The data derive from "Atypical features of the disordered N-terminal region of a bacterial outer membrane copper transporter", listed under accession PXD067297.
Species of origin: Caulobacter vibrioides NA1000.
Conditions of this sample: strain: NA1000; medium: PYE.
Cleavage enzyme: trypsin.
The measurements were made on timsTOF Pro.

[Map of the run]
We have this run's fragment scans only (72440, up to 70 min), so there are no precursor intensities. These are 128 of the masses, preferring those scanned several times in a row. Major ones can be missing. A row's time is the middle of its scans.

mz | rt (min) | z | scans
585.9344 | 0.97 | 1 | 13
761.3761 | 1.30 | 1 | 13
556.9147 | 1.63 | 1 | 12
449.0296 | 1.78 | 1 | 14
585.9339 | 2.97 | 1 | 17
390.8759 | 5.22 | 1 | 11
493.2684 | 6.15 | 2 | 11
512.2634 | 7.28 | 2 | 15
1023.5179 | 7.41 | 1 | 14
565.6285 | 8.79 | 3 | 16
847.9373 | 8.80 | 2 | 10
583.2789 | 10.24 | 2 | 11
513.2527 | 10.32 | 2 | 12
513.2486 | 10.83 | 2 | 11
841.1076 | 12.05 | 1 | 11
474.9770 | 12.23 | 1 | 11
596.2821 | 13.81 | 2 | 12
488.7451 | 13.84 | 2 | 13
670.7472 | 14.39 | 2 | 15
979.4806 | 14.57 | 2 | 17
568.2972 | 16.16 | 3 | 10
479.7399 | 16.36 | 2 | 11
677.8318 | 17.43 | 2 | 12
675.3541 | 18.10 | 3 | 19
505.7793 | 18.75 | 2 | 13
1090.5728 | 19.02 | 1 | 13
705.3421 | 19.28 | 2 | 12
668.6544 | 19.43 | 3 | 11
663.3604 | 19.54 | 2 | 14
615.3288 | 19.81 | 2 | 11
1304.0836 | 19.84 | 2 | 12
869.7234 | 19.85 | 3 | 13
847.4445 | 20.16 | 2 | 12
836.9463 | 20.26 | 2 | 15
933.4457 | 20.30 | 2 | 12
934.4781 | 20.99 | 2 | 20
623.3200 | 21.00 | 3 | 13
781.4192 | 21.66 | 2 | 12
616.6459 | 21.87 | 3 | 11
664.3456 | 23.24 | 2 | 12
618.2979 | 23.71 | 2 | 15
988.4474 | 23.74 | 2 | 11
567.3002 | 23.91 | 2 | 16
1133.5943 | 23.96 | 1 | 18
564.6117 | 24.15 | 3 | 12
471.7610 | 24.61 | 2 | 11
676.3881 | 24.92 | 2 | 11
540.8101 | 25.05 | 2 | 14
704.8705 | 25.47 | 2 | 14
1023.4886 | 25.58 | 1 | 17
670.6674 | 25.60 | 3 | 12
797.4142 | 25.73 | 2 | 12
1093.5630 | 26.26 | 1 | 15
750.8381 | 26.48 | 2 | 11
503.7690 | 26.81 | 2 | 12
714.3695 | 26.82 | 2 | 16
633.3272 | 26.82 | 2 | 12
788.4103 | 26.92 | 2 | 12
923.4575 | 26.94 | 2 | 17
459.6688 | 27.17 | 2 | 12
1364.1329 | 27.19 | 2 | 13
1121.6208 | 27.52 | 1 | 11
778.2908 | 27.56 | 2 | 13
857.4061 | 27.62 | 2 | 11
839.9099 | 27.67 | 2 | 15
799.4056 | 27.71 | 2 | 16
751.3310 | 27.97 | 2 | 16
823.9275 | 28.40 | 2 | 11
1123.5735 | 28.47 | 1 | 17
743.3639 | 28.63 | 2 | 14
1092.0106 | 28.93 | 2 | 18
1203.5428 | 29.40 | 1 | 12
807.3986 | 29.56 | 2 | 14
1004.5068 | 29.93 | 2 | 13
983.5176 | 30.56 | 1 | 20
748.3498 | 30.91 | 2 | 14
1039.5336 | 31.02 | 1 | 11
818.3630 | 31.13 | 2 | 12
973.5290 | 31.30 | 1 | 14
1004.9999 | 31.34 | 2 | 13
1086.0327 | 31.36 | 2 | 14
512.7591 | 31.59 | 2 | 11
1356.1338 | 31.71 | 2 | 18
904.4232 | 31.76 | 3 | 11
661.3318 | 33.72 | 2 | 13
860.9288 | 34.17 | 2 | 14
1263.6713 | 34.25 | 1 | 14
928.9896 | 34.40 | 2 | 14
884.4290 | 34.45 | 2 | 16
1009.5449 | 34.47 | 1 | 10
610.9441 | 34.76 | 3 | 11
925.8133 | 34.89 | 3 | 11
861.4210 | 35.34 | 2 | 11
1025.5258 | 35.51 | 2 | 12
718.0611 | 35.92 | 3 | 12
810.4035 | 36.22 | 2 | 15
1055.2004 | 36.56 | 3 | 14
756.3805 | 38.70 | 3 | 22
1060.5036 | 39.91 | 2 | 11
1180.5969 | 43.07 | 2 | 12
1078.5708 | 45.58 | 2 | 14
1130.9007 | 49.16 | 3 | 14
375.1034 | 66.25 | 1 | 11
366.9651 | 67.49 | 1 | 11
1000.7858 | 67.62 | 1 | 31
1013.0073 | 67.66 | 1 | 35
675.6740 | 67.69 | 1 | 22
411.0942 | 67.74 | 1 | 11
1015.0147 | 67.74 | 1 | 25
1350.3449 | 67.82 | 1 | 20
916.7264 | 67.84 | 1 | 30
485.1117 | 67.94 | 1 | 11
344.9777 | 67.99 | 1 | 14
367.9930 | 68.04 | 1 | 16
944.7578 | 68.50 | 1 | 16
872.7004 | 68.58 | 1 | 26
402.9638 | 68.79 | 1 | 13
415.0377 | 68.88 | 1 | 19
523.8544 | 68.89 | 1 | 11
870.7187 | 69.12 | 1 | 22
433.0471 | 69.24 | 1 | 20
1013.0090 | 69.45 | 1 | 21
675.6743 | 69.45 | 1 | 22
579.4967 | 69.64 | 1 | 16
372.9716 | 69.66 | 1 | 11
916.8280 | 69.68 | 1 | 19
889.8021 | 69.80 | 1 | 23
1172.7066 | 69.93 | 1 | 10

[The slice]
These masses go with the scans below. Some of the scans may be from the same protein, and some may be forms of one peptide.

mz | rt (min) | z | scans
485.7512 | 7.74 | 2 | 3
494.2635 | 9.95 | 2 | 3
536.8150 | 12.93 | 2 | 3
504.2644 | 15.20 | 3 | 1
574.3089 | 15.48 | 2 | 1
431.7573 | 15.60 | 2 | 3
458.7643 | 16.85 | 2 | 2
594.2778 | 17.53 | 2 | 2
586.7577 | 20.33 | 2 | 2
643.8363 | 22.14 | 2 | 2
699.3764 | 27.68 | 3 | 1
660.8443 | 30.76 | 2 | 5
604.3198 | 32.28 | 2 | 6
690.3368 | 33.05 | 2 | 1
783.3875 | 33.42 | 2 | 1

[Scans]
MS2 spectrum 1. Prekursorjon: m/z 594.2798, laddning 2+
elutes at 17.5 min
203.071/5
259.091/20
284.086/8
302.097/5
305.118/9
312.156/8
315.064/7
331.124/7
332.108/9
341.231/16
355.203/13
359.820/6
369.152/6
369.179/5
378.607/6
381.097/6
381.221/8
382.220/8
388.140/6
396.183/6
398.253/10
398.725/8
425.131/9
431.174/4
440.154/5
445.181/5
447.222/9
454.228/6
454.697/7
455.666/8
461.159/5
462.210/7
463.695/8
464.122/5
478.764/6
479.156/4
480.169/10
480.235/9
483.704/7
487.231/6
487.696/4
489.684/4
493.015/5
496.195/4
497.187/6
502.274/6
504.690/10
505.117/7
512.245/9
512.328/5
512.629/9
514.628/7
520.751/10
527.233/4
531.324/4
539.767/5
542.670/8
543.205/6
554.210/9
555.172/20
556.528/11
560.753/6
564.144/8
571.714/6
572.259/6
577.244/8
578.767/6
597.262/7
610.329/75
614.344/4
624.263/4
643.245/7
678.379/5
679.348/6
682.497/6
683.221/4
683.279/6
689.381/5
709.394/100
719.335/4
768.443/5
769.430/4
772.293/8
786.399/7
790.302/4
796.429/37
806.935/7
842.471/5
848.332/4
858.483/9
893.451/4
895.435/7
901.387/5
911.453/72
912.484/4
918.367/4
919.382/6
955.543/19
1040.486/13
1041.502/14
Identified fragments:
y4	479.156
y7 +PDV	790.302
y9 +AG	918.367
b3 +RLA	341.231
b4 +G	398.253
b6 +PD	610.329
b7 +V	709.394
b7^2	355.203
b8 +S	796.429
b8^2	398.725
b9 +D	911.453
b10 +E	1040.486
b10^2	520.751
y2-H2O	259.091
y4-H2O	461.159
y7-H2O	772.293
b4-NH3	381.221
b9-H2O	893.451
b9-H2O^2	447.222
b10-NH3^2	512.245
PDV internal	312.156
SDE internal	332.108
VSDE internal	431.174
What it could be:
* RLAGPDVSDEE [firm]
Protein: Lysozyme (spmX, A0A0H3C9Y4)

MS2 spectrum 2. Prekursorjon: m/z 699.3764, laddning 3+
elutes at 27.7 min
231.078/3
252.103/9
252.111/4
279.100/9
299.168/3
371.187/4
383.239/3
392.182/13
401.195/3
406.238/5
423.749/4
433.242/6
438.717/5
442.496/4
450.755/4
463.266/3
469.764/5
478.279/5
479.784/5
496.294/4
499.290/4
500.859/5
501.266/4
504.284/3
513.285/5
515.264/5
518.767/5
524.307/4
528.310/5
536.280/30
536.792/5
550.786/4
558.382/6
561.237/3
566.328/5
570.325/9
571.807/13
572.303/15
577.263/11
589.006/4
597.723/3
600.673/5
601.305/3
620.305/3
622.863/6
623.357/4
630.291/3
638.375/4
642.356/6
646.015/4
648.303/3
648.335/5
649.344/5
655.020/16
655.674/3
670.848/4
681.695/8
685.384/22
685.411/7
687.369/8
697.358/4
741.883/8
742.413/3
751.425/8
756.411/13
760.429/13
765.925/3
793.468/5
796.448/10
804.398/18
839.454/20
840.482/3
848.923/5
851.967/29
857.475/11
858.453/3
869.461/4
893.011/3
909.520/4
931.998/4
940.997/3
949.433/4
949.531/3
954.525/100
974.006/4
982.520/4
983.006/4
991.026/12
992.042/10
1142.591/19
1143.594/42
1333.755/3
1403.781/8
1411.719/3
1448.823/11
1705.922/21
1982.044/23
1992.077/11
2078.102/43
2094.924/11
Identified fragments:
y7	685.384
y8 +A	756.411
y9 +T	857.475
y10 +P	954.525
y11^2 +A	513.285
y15	1448.823
y16^2 +A	760.429
y19^2 +LNA	909.520
b2 +DY	279.100
b3 +L	392.182
b5 +NA	577.263
b6 +A	648.303
b7 +R	804.398
b10^2 +PVA	536.280
b11 +A	1142.591
b11^2	571.807
b13^2 +PT	670.848
b14 +A	1411.719
b15^2 +A	741.883
b20^2	991.026
y4-H2O	371.187
y6-NH3^2	299.168
y9-H2O	839.454
y11-H2O^2	504.284
y16-H2O^2	751.425
b6-H2O	630.291
b9-H2O	982.520
b14-H2O^2	697.358
b19-NH3^2	931.998
a6	620.305
PTAAKP internal	566.328
What it could be:
* DYLNAARPVAAPTAAKPATTP [firm]
Protein: Type II secretion pathway protein D (pulD, A0A0H3C3Y1)

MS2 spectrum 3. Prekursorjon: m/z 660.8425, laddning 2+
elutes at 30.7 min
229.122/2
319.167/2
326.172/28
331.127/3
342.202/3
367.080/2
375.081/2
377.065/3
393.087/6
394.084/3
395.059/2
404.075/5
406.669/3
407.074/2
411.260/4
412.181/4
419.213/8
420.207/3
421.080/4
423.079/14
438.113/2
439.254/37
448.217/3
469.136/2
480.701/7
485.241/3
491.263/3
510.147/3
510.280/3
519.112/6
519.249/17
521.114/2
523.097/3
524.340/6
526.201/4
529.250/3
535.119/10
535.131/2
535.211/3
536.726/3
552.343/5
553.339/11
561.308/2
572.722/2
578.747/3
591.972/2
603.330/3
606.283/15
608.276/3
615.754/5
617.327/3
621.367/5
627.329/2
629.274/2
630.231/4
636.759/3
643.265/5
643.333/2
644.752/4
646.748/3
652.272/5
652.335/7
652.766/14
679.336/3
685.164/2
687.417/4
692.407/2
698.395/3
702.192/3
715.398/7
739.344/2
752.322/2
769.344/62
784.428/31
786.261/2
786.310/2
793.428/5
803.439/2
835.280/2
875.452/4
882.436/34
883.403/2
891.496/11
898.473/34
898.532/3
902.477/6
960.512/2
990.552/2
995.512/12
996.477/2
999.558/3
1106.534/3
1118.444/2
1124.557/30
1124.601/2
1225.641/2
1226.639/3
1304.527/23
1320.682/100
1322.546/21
Identified fragments:
y5	519.249
y6 +S	606.283
y7 +Y	769.344
y8 +L	882.436
y9 +L	995.512
y10 +E	1124.557
b3 +PVE	326.172
b4 +L	439.254
b5 +L	552.343
b6 +Y	715.398
b9 +STG	960.512
y7-NH3	752.322
y10-H2O	1106.534
b7-H2O	784.428
a4	411.260
a5	524.340
precursor-NH3^2	652.335
precursor	1320.682
VEL internal	342.202
What it could be:
* PVELLYSTGADR [firm]
Protein: Outer membrane protein assembly factor BamD (bamD, Q9A6U9)

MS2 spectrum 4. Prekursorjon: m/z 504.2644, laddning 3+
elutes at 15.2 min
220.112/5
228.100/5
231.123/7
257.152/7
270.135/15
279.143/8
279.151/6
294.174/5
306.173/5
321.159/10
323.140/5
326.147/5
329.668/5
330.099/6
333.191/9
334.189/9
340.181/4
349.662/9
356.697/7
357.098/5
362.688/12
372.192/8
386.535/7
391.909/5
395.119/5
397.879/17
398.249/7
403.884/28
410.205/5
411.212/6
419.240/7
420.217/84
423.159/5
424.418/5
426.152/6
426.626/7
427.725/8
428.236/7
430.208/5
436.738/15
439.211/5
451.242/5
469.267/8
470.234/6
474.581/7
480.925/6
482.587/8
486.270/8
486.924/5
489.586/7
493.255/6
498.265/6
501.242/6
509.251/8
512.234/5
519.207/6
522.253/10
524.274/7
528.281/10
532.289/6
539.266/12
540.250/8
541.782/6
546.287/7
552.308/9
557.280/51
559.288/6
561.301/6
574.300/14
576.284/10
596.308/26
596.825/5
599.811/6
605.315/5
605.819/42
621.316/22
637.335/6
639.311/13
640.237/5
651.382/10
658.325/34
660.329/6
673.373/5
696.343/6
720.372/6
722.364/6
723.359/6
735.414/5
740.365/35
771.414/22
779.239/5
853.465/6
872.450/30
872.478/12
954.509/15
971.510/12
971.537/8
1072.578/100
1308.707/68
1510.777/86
Identified fragments:
y3 +SAR	333.191
y4 +S	420.217
y5 +H	557.280
y5^2	279.143
y6 +T	658.325
y6^2	329.668
y7 +L	771.414
y8 +T	872.450
y8^2	436.738
y9 +V	971.537
y9^2	486.270
y10 +T	1072.578
y11^2 +H	605.315
y11^3	403.884
y12 +V	1308.707
y13^2 +M	720.372
b4	439.211
b4^2	220.112
b5 +T	540.250
b7 +VT	740.365
b8 +L	853.465
b9 +T	954.509
b10^2 +H	546.287
y5-H2O	539.266
y5-H2O^2	270.135
y6-NH3^2	321.159
y8-H2O^2	427.725
y10-NH3^2	528.281
y11-H2O^2	596.308
b5-H2O	522.253
b6-H2O	621.316
b7-H2O	722.364
precursor-H2O^3	498.265
precursor	1510.777
THS internal	326.147
What it could be:
* AMVHTVTLTHSSAR [firm]
Protein: Type II secretion pathway protein D (pulD, A0A0H3C3Y1)

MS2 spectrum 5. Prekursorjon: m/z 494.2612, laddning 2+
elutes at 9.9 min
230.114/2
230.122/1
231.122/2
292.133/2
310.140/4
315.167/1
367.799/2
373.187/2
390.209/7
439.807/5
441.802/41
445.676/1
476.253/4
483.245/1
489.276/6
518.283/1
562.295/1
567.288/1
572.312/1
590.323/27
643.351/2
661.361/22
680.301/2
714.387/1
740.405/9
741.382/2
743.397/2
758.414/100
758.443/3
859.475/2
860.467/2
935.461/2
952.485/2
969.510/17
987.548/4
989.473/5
Identified fragments:
y3 +NTR	390.209
y4 +V	489.276
y5 +T	590.323
y6 +A	661.361
y7 +P	758.414
b2 +QT	230.114
y3-NH3	373.187
y5-H2O	572.312
y6-H2O	643.351
y7-H2O	740.405
y7-NH3	741.382
b3-NH3	310.140
TVN internal	315.167
What it could be:
* QTPATVNTR [firm]
Protein: Lysozyme (spmX, A0A0H3C9Y4)

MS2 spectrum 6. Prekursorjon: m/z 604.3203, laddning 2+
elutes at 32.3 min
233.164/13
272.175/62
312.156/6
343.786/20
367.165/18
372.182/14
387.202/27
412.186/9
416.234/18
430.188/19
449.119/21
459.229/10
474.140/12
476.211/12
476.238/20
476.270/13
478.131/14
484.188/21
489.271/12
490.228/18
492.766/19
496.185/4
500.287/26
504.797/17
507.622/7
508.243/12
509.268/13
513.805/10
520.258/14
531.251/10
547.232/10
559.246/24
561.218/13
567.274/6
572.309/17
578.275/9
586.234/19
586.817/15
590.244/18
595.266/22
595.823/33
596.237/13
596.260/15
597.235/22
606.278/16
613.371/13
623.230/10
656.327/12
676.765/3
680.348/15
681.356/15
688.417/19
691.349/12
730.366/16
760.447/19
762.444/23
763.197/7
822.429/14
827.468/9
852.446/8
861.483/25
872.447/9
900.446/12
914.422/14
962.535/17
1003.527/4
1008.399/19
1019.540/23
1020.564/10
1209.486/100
Identified fragments:
y2 +PR	272.175
y3 +D	387.202
y4 +I	500.287
y5 +I	613.371
y6 +F	760.447
y7 +T	861.483
y8 +T	962.535
y9 +G	1019.540
b6	595.266
b5-H2O	430.188
FIID internal	489.271
What it could be:
* STGTTFIIDPR [firm]
Protein: Type II secretion pathway protein D (pulD, A0A0H3C3Y1)

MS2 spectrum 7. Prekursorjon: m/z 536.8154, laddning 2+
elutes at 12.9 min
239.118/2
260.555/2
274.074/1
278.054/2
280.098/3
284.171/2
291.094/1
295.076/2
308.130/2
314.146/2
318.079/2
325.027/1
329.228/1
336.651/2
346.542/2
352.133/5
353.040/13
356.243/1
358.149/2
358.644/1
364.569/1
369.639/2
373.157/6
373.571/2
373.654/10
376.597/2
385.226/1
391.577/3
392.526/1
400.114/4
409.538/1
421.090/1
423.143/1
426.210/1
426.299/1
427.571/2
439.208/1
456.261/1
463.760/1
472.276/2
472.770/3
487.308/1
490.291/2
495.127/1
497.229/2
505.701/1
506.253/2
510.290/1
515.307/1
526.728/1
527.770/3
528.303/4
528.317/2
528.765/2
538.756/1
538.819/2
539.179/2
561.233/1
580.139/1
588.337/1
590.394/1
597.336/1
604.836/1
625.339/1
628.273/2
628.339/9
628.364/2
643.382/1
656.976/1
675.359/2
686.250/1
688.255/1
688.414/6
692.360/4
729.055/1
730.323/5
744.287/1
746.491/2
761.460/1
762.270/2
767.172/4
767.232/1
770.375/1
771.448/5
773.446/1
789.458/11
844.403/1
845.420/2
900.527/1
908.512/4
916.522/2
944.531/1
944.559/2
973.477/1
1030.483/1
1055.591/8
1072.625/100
Identified fragments:
y2 +HK	284.171
y3 +T	385.226
y4 +A	456.261
y8	916.522
b6	688.414
b7 +T	789.458
b8^2 +H	463.760
b7-H2O	771.448
b8-H2O	908.512
a3	329.228
a7	761.460
precursor-NH3^2	528.303
precursor	1072.625
What it could be:
* RTVIFATHK [good]
Protein: Type I protein secretion ATP-binding protein RsaD (rsaD, A0A0H3C5F7)

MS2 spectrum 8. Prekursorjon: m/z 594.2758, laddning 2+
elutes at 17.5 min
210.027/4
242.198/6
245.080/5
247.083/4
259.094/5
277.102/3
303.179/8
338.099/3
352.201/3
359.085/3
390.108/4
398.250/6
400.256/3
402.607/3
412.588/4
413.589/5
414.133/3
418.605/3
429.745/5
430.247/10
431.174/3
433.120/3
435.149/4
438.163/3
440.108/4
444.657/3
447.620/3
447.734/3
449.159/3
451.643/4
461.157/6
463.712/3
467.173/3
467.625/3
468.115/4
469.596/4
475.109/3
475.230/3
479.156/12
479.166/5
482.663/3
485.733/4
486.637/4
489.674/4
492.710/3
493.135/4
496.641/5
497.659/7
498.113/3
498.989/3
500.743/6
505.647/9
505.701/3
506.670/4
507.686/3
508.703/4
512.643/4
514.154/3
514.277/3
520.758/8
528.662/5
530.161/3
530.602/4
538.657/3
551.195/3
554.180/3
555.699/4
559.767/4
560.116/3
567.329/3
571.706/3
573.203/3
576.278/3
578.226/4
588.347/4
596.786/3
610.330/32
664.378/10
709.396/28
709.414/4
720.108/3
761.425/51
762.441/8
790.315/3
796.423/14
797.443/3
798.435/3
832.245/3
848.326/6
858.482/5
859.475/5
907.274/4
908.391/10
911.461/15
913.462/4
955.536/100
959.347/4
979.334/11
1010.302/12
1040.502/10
The same precursor as scan 1 and at about the same time. The peaks in common include that scan's b6, b7, b8, b9, b10, b10^2, y4 and y7.
Identified fragments:
y2 +EE	277.102
y4 +SD	479.166
y5 +V	578.226
y7 +PD	790.315
b4	398.250
b6 +PD	610.330
b7 +V	709.396
b8 +S	796.423
b9 +D	911.461
b10 +E	1040.502
b10^2	520.758
y2-H2O	259.094
y4-H2O	461.157
a2	242.198
VSDE internal	431.174
What it could be:
* RLAGPDVSDEE [firm]
Protein: Lysozyme (spmX, A0A0H3C9Y4)

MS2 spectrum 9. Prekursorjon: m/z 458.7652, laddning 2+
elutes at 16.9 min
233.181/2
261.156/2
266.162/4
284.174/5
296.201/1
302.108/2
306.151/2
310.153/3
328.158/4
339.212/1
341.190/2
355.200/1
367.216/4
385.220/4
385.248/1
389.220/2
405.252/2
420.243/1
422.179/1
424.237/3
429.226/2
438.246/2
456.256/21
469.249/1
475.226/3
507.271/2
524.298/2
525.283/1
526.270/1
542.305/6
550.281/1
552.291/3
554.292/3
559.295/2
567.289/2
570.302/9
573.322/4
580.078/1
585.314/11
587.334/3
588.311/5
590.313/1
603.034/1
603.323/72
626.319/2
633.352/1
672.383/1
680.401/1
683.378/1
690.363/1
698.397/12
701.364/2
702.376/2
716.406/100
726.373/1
Compared with scan 7, this peptide measures about 156.10 Da lighter. The peaks in common include scan 7's y2, y3 and y4. Moved by the same mass: that scan's b7 to 633.352 (b6 here).
Identified fragments:
y2 +HK	284.174
y3 +T	385.220
y4 +A	456.256
y5 +F	603.323
y6 +I	716.406
b6	633.352
y2-H2O	266.162
y4-H2O	438.246
y5-H2O	585.314
y6-H2O	698.397
b3-H2O	296.201
ATH internal	310.153
What it could be:
* TVIFATHK [firm]
Protein: Type I protein secretion ATP-binding protein RsaD (rsaD, A0A0H3C5F7)

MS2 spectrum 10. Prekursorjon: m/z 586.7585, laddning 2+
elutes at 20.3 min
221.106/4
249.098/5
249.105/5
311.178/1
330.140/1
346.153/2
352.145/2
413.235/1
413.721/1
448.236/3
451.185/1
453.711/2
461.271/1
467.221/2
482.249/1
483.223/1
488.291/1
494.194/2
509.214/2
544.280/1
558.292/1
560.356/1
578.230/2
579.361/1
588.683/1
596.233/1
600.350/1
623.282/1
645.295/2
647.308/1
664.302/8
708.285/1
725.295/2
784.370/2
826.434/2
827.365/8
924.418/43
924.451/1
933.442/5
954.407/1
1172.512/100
Identified fragments:
y3 +WSR	448.236
y5 +SE	664.302
y6 +Y	827.365
y7 +P	924.418
b2 +[Gln->pyro-Glu]-QH	249.098
b3 +P	346.153
b4 +Y	509.214
b6 +SE	725.295
y7-H2O^2	453.711
b5-H2O	578.230
a2	221.106
precursor	1172.512
What it could be:
* [Gln->pyro-Glu]-QHPYSEWSR [firm]
Protein: Outer membrane protein assembly factor BamD (bamD, Q9A6U9)

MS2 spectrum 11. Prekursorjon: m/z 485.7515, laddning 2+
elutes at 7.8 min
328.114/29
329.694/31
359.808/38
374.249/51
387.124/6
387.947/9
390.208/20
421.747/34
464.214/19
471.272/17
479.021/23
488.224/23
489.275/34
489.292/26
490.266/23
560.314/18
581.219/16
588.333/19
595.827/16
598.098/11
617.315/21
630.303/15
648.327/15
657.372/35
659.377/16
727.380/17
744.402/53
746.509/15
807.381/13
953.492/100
Identified fragments:
y3 +NTR	390.208
y4 +V	489.275
y4-H2O	471.272
b5-H2O	464.214
What it could be:
* [Gln->pyro-Glu]-QTPATVNTR [good]
Protein: Lysozyme (spmX, A0A0H3C9Y4)

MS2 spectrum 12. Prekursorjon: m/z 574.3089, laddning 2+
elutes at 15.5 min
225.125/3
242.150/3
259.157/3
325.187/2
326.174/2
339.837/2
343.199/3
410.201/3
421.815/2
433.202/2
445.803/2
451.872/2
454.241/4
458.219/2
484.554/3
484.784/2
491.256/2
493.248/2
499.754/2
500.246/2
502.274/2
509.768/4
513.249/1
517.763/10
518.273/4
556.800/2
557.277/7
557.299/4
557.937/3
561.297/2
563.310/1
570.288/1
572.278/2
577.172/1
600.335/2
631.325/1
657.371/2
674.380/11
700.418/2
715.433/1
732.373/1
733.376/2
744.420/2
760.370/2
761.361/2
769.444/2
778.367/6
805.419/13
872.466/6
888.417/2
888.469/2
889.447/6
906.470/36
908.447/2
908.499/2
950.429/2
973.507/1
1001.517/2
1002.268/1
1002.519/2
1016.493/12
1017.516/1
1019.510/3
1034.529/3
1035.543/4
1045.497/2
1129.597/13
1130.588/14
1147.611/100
Identified fragments:
y4	561.297
y5 +L	674.380
y6 +M	805.419
y7 +T	906.470
y8 +Q	1034.529
y8^2	517.763
b2 +LQ	242.150
b3 +T	343.199
b7	872.466
b8 +E	1001.517
y7-H2O	888.469
y7-NH3	889.447
y8-NH3	1017.516
b2-NH3	225.125
b3-H2O	325.187
b3-NH3	326.174
b5-NH3	570.288
a8	973.507
precursor	1147.611
b8 M+1	1002.519
What it could be:
* LQTMLREEK [firm]
Protein: Type I protein secretion ATP-binding protein RsaD (rsaD, A0A0H3C5F7)

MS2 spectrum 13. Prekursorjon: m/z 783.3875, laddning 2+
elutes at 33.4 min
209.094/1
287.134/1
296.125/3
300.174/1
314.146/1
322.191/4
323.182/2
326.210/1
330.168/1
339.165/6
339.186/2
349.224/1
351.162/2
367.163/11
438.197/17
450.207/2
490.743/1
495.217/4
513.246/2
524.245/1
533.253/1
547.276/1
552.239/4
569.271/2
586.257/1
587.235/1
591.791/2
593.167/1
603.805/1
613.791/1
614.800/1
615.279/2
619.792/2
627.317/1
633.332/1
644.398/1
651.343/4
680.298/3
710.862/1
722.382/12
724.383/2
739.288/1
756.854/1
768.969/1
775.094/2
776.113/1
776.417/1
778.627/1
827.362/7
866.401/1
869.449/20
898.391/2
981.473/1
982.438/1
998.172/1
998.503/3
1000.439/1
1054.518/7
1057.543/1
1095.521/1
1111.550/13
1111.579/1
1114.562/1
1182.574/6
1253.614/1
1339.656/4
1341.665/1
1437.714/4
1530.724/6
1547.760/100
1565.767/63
Identified fragments:
y2 +FR	322.191
y5 +TEV	651.343
y6 +A	722.382
y7 +F	869.449
y9 +GQ	1054.518
y10 +G	1111.550
y11 +A	1182.574
y11^2	591.791
y12 +A	1253.614
y12^2	627.317
y14 +PS	1437.714
b7	569.271
y5-H2O	633.332
y8-NH3^2	490.743
y10-H2O^2	547.276
b2-NH3	209.094
b3-NH3	296.125
b4-NH3	367.163
b5-NH3	438.197
b6-NH3	495.217
b7-NH3	552.239
b8-NH3	680.298
b9-NH3	827.362
b10-NH3	898.391
precursor	1565.767
SAAG internal	287.134
AGGQ internal	314.146
What it could be:
* QPSAAGGQFATEVFR [firm]
Protein: Type II secretion pathway protein D (pulD, A0A0H3C3Y1)

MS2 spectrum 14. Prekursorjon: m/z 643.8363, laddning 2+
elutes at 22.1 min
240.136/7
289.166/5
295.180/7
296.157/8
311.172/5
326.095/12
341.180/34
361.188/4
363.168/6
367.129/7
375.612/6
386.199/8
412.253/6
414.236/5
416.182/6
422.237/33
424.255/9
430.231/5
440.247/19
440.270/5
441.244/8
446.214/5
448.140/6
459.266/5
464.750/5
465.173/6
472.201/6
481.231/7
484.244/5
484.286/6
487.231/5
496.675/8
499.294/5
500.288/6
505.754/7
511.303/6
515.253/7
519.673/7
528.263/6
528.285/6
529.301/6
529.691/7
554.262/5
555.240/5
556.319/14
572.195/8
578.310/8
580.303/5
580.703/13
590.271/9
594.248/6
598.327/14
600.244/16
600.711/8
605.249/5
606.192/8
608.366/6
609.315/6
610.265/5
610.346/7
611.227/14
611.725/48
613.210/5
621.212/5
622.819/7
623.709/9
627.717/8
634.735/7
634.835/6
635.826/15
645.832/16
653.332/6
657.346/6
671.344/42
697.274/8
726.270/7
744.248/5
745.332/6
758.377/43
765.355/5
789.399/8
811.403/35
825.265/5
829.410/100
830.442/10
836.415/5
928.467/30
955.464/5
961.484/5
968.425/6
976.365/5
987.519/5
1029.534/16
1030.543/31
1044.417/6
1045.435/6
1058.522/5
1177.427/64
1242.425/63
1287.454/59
Identified fragments:
y2 +NR	289.166
y4 +PL	499.294
y5 +G	556.319
y6 +N[Deamidated]	671.344
y7 +S	758.377
y8 +A	829.410
y9 +V	928.467
y9^2	464.750
y10 +T	1029.534
b6	529.301
y8-H2O	811.403
b3-H2O	240.136
b4-H2O	341.180
b5-H2O	440.247
b7-H2O	598.327
precursor-H2O^2	634.835
What it could be:
* GTVTVASN[Deamidated]GPLNR [firm]
Protein: Type II secretion pathway protein D (pulD, A0A0H3C3Y1)

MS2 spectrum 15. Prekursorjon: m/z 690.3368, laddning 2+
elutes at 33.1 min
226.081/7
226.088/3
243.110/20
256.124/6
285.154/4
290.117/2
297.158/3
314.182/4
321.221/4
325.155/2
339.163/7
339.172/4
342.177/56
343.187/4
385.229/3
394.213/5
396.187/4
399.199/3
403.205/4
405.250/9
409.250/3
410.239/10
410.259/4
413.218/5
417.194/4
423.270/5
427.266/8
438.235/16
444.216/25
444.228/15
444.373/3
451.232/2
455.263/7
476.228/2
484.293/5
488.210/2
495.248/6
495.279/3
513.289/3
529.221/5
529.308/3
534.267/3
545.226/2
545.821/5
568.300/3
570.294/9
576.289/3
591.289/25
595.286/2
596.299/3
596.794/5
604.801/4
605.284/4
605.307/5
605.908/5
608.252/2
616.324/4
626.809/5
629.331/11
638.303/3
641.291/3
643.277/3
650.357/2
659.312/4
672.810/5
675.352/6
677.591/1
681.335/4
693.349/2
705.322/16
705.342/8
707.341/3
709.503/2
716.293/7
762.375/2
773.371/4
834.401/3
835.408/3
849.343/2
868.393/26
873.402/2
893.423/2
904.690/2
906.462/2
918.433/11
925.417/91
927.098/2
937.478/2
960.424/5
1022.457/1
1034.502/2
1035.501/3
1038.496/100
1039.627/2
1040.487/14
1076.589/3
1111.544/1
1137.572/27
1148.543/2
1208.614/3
Identified fragments:
y4	444.216
y5 +F	591.289
y6 +N	705.322
y7 +Y	868.393
y8 +G	925.417
y9 +L	1038.496
y10 +V	1137.572
y11 +A	1208.614
y11^2	604.801
b3 +NGA	243.110
b4 +V	342.177
b5 +L	455.263
b7 +GY	675.352
y11-NH3^2	596.299
b3-NH3	226.081
b4-NH3	325.155
b5-NH3	438.235
b6-NH3	495.248
b9-H2O	918.433
a4	314.182
a5	427.266
precursor-H2O^2	681.335
y11^2 M+1	605.307
What it could be:
* NGAVLGYNFPGDR [firm]
Protein: Outer membrane protein assembly factor BamD (bamD, Q9A6U9)

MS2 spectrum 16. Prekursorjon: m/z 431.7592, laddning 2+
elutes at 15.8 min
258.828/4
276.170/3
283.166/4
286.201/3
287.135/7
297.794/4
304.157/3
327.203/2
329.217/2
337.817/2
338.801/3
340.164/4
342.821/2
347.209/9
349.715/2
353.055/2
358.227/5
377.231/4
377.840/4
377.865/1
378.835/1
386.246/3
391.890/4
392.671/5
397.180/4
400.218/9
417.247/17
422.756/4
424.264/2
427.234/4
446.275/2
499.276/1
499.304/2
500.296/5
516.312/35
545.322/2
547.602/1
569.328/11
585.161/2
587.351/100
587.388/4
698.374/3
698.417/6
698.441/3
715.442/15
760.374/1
Identified fragments:
y2 +ER	304.157
y3 +I	417.247
y4 +V	516.312
y5 +A	587.351
y6 +K	715.442
y6^2	358.227
b2 +FK	276.170
b3 +A	347.209
b4 +V	446.275
y2-NH3	287.135
y3-NH3	400.218
y6-NH3	698.417
y6-NH3^2	349.715
precursor-H2O^2	422.756
What it could be:
* FKAVIER [firm]
Protein: Outer membrane protein assembly factor BamD (bamD, Q9A6U9)

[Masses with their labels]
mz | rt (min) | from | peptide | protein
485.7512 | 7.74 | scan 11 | [Gln->pyro-Glu]-QTPATVNTR | spmX
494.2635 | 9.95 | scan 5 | QTPATVNTR | spmX
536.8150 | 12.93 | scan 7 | RTVIFATHK | rsaD
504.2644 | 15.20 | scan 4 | AMVHTVTLTHSSAR | pulD
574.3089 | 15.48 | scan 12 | LQTMLREEK | rsaD
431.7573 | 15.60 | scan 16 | FKAVIER | bamD
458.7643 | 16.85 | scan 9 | TVIFATHK | rsaD
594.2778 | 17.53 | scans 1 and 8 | RLAGPDVSDEE | spmX
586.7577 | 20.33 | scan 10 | [Gln->pyro-Glu]-QHPYSEWSR | bamD
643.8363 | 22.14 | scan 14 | GTVTVASN[Deamidated]GPLNR | pulD
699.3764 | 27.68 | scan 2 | DYLNAARPVAAPTAAKPATTP | pulD
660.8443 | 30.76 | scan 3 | PVELLYSTGADR | bamD
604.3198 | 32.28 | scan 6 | STGTTFIIDPR | pulD
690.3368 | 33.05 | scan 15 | NGAVLGYNFPGDR | bamD
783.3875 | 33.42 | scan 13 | QPSAAGGQFATEVFR | pulD

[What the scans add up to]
- Scans 1, 5, 8 and 11: 2 peptides of Lysozyme (spmX, A0A0H3C9Y4). These scans cover residues 178-186 and 421-431 of its 431 residues.
- Scans 2, 4, 6, 13 and 14: 5 peptides of Type II secretion pathway protein D (pulD, A0A0H3C3Y1). These scans cover residues 54-64, 67-79, 116-130, 186-199 and 667-687 of its 687 residues.
- Scans 3, 10, 15 and 16: 4 peptides of Outer membrane protein assembly factor BamD (bamD, Q9A6U9). These scans cover residues 40-51, 70-78, 197-203 and 233-245 of its 305 residues.
- Scans 7, 9 and 12: 3 peptides of Type I protein secretion ATP-binding protein RsaD (rsaD, A0A0H3C5F7). These scans cover residues 307-315 and 517-525 of its 578 residues.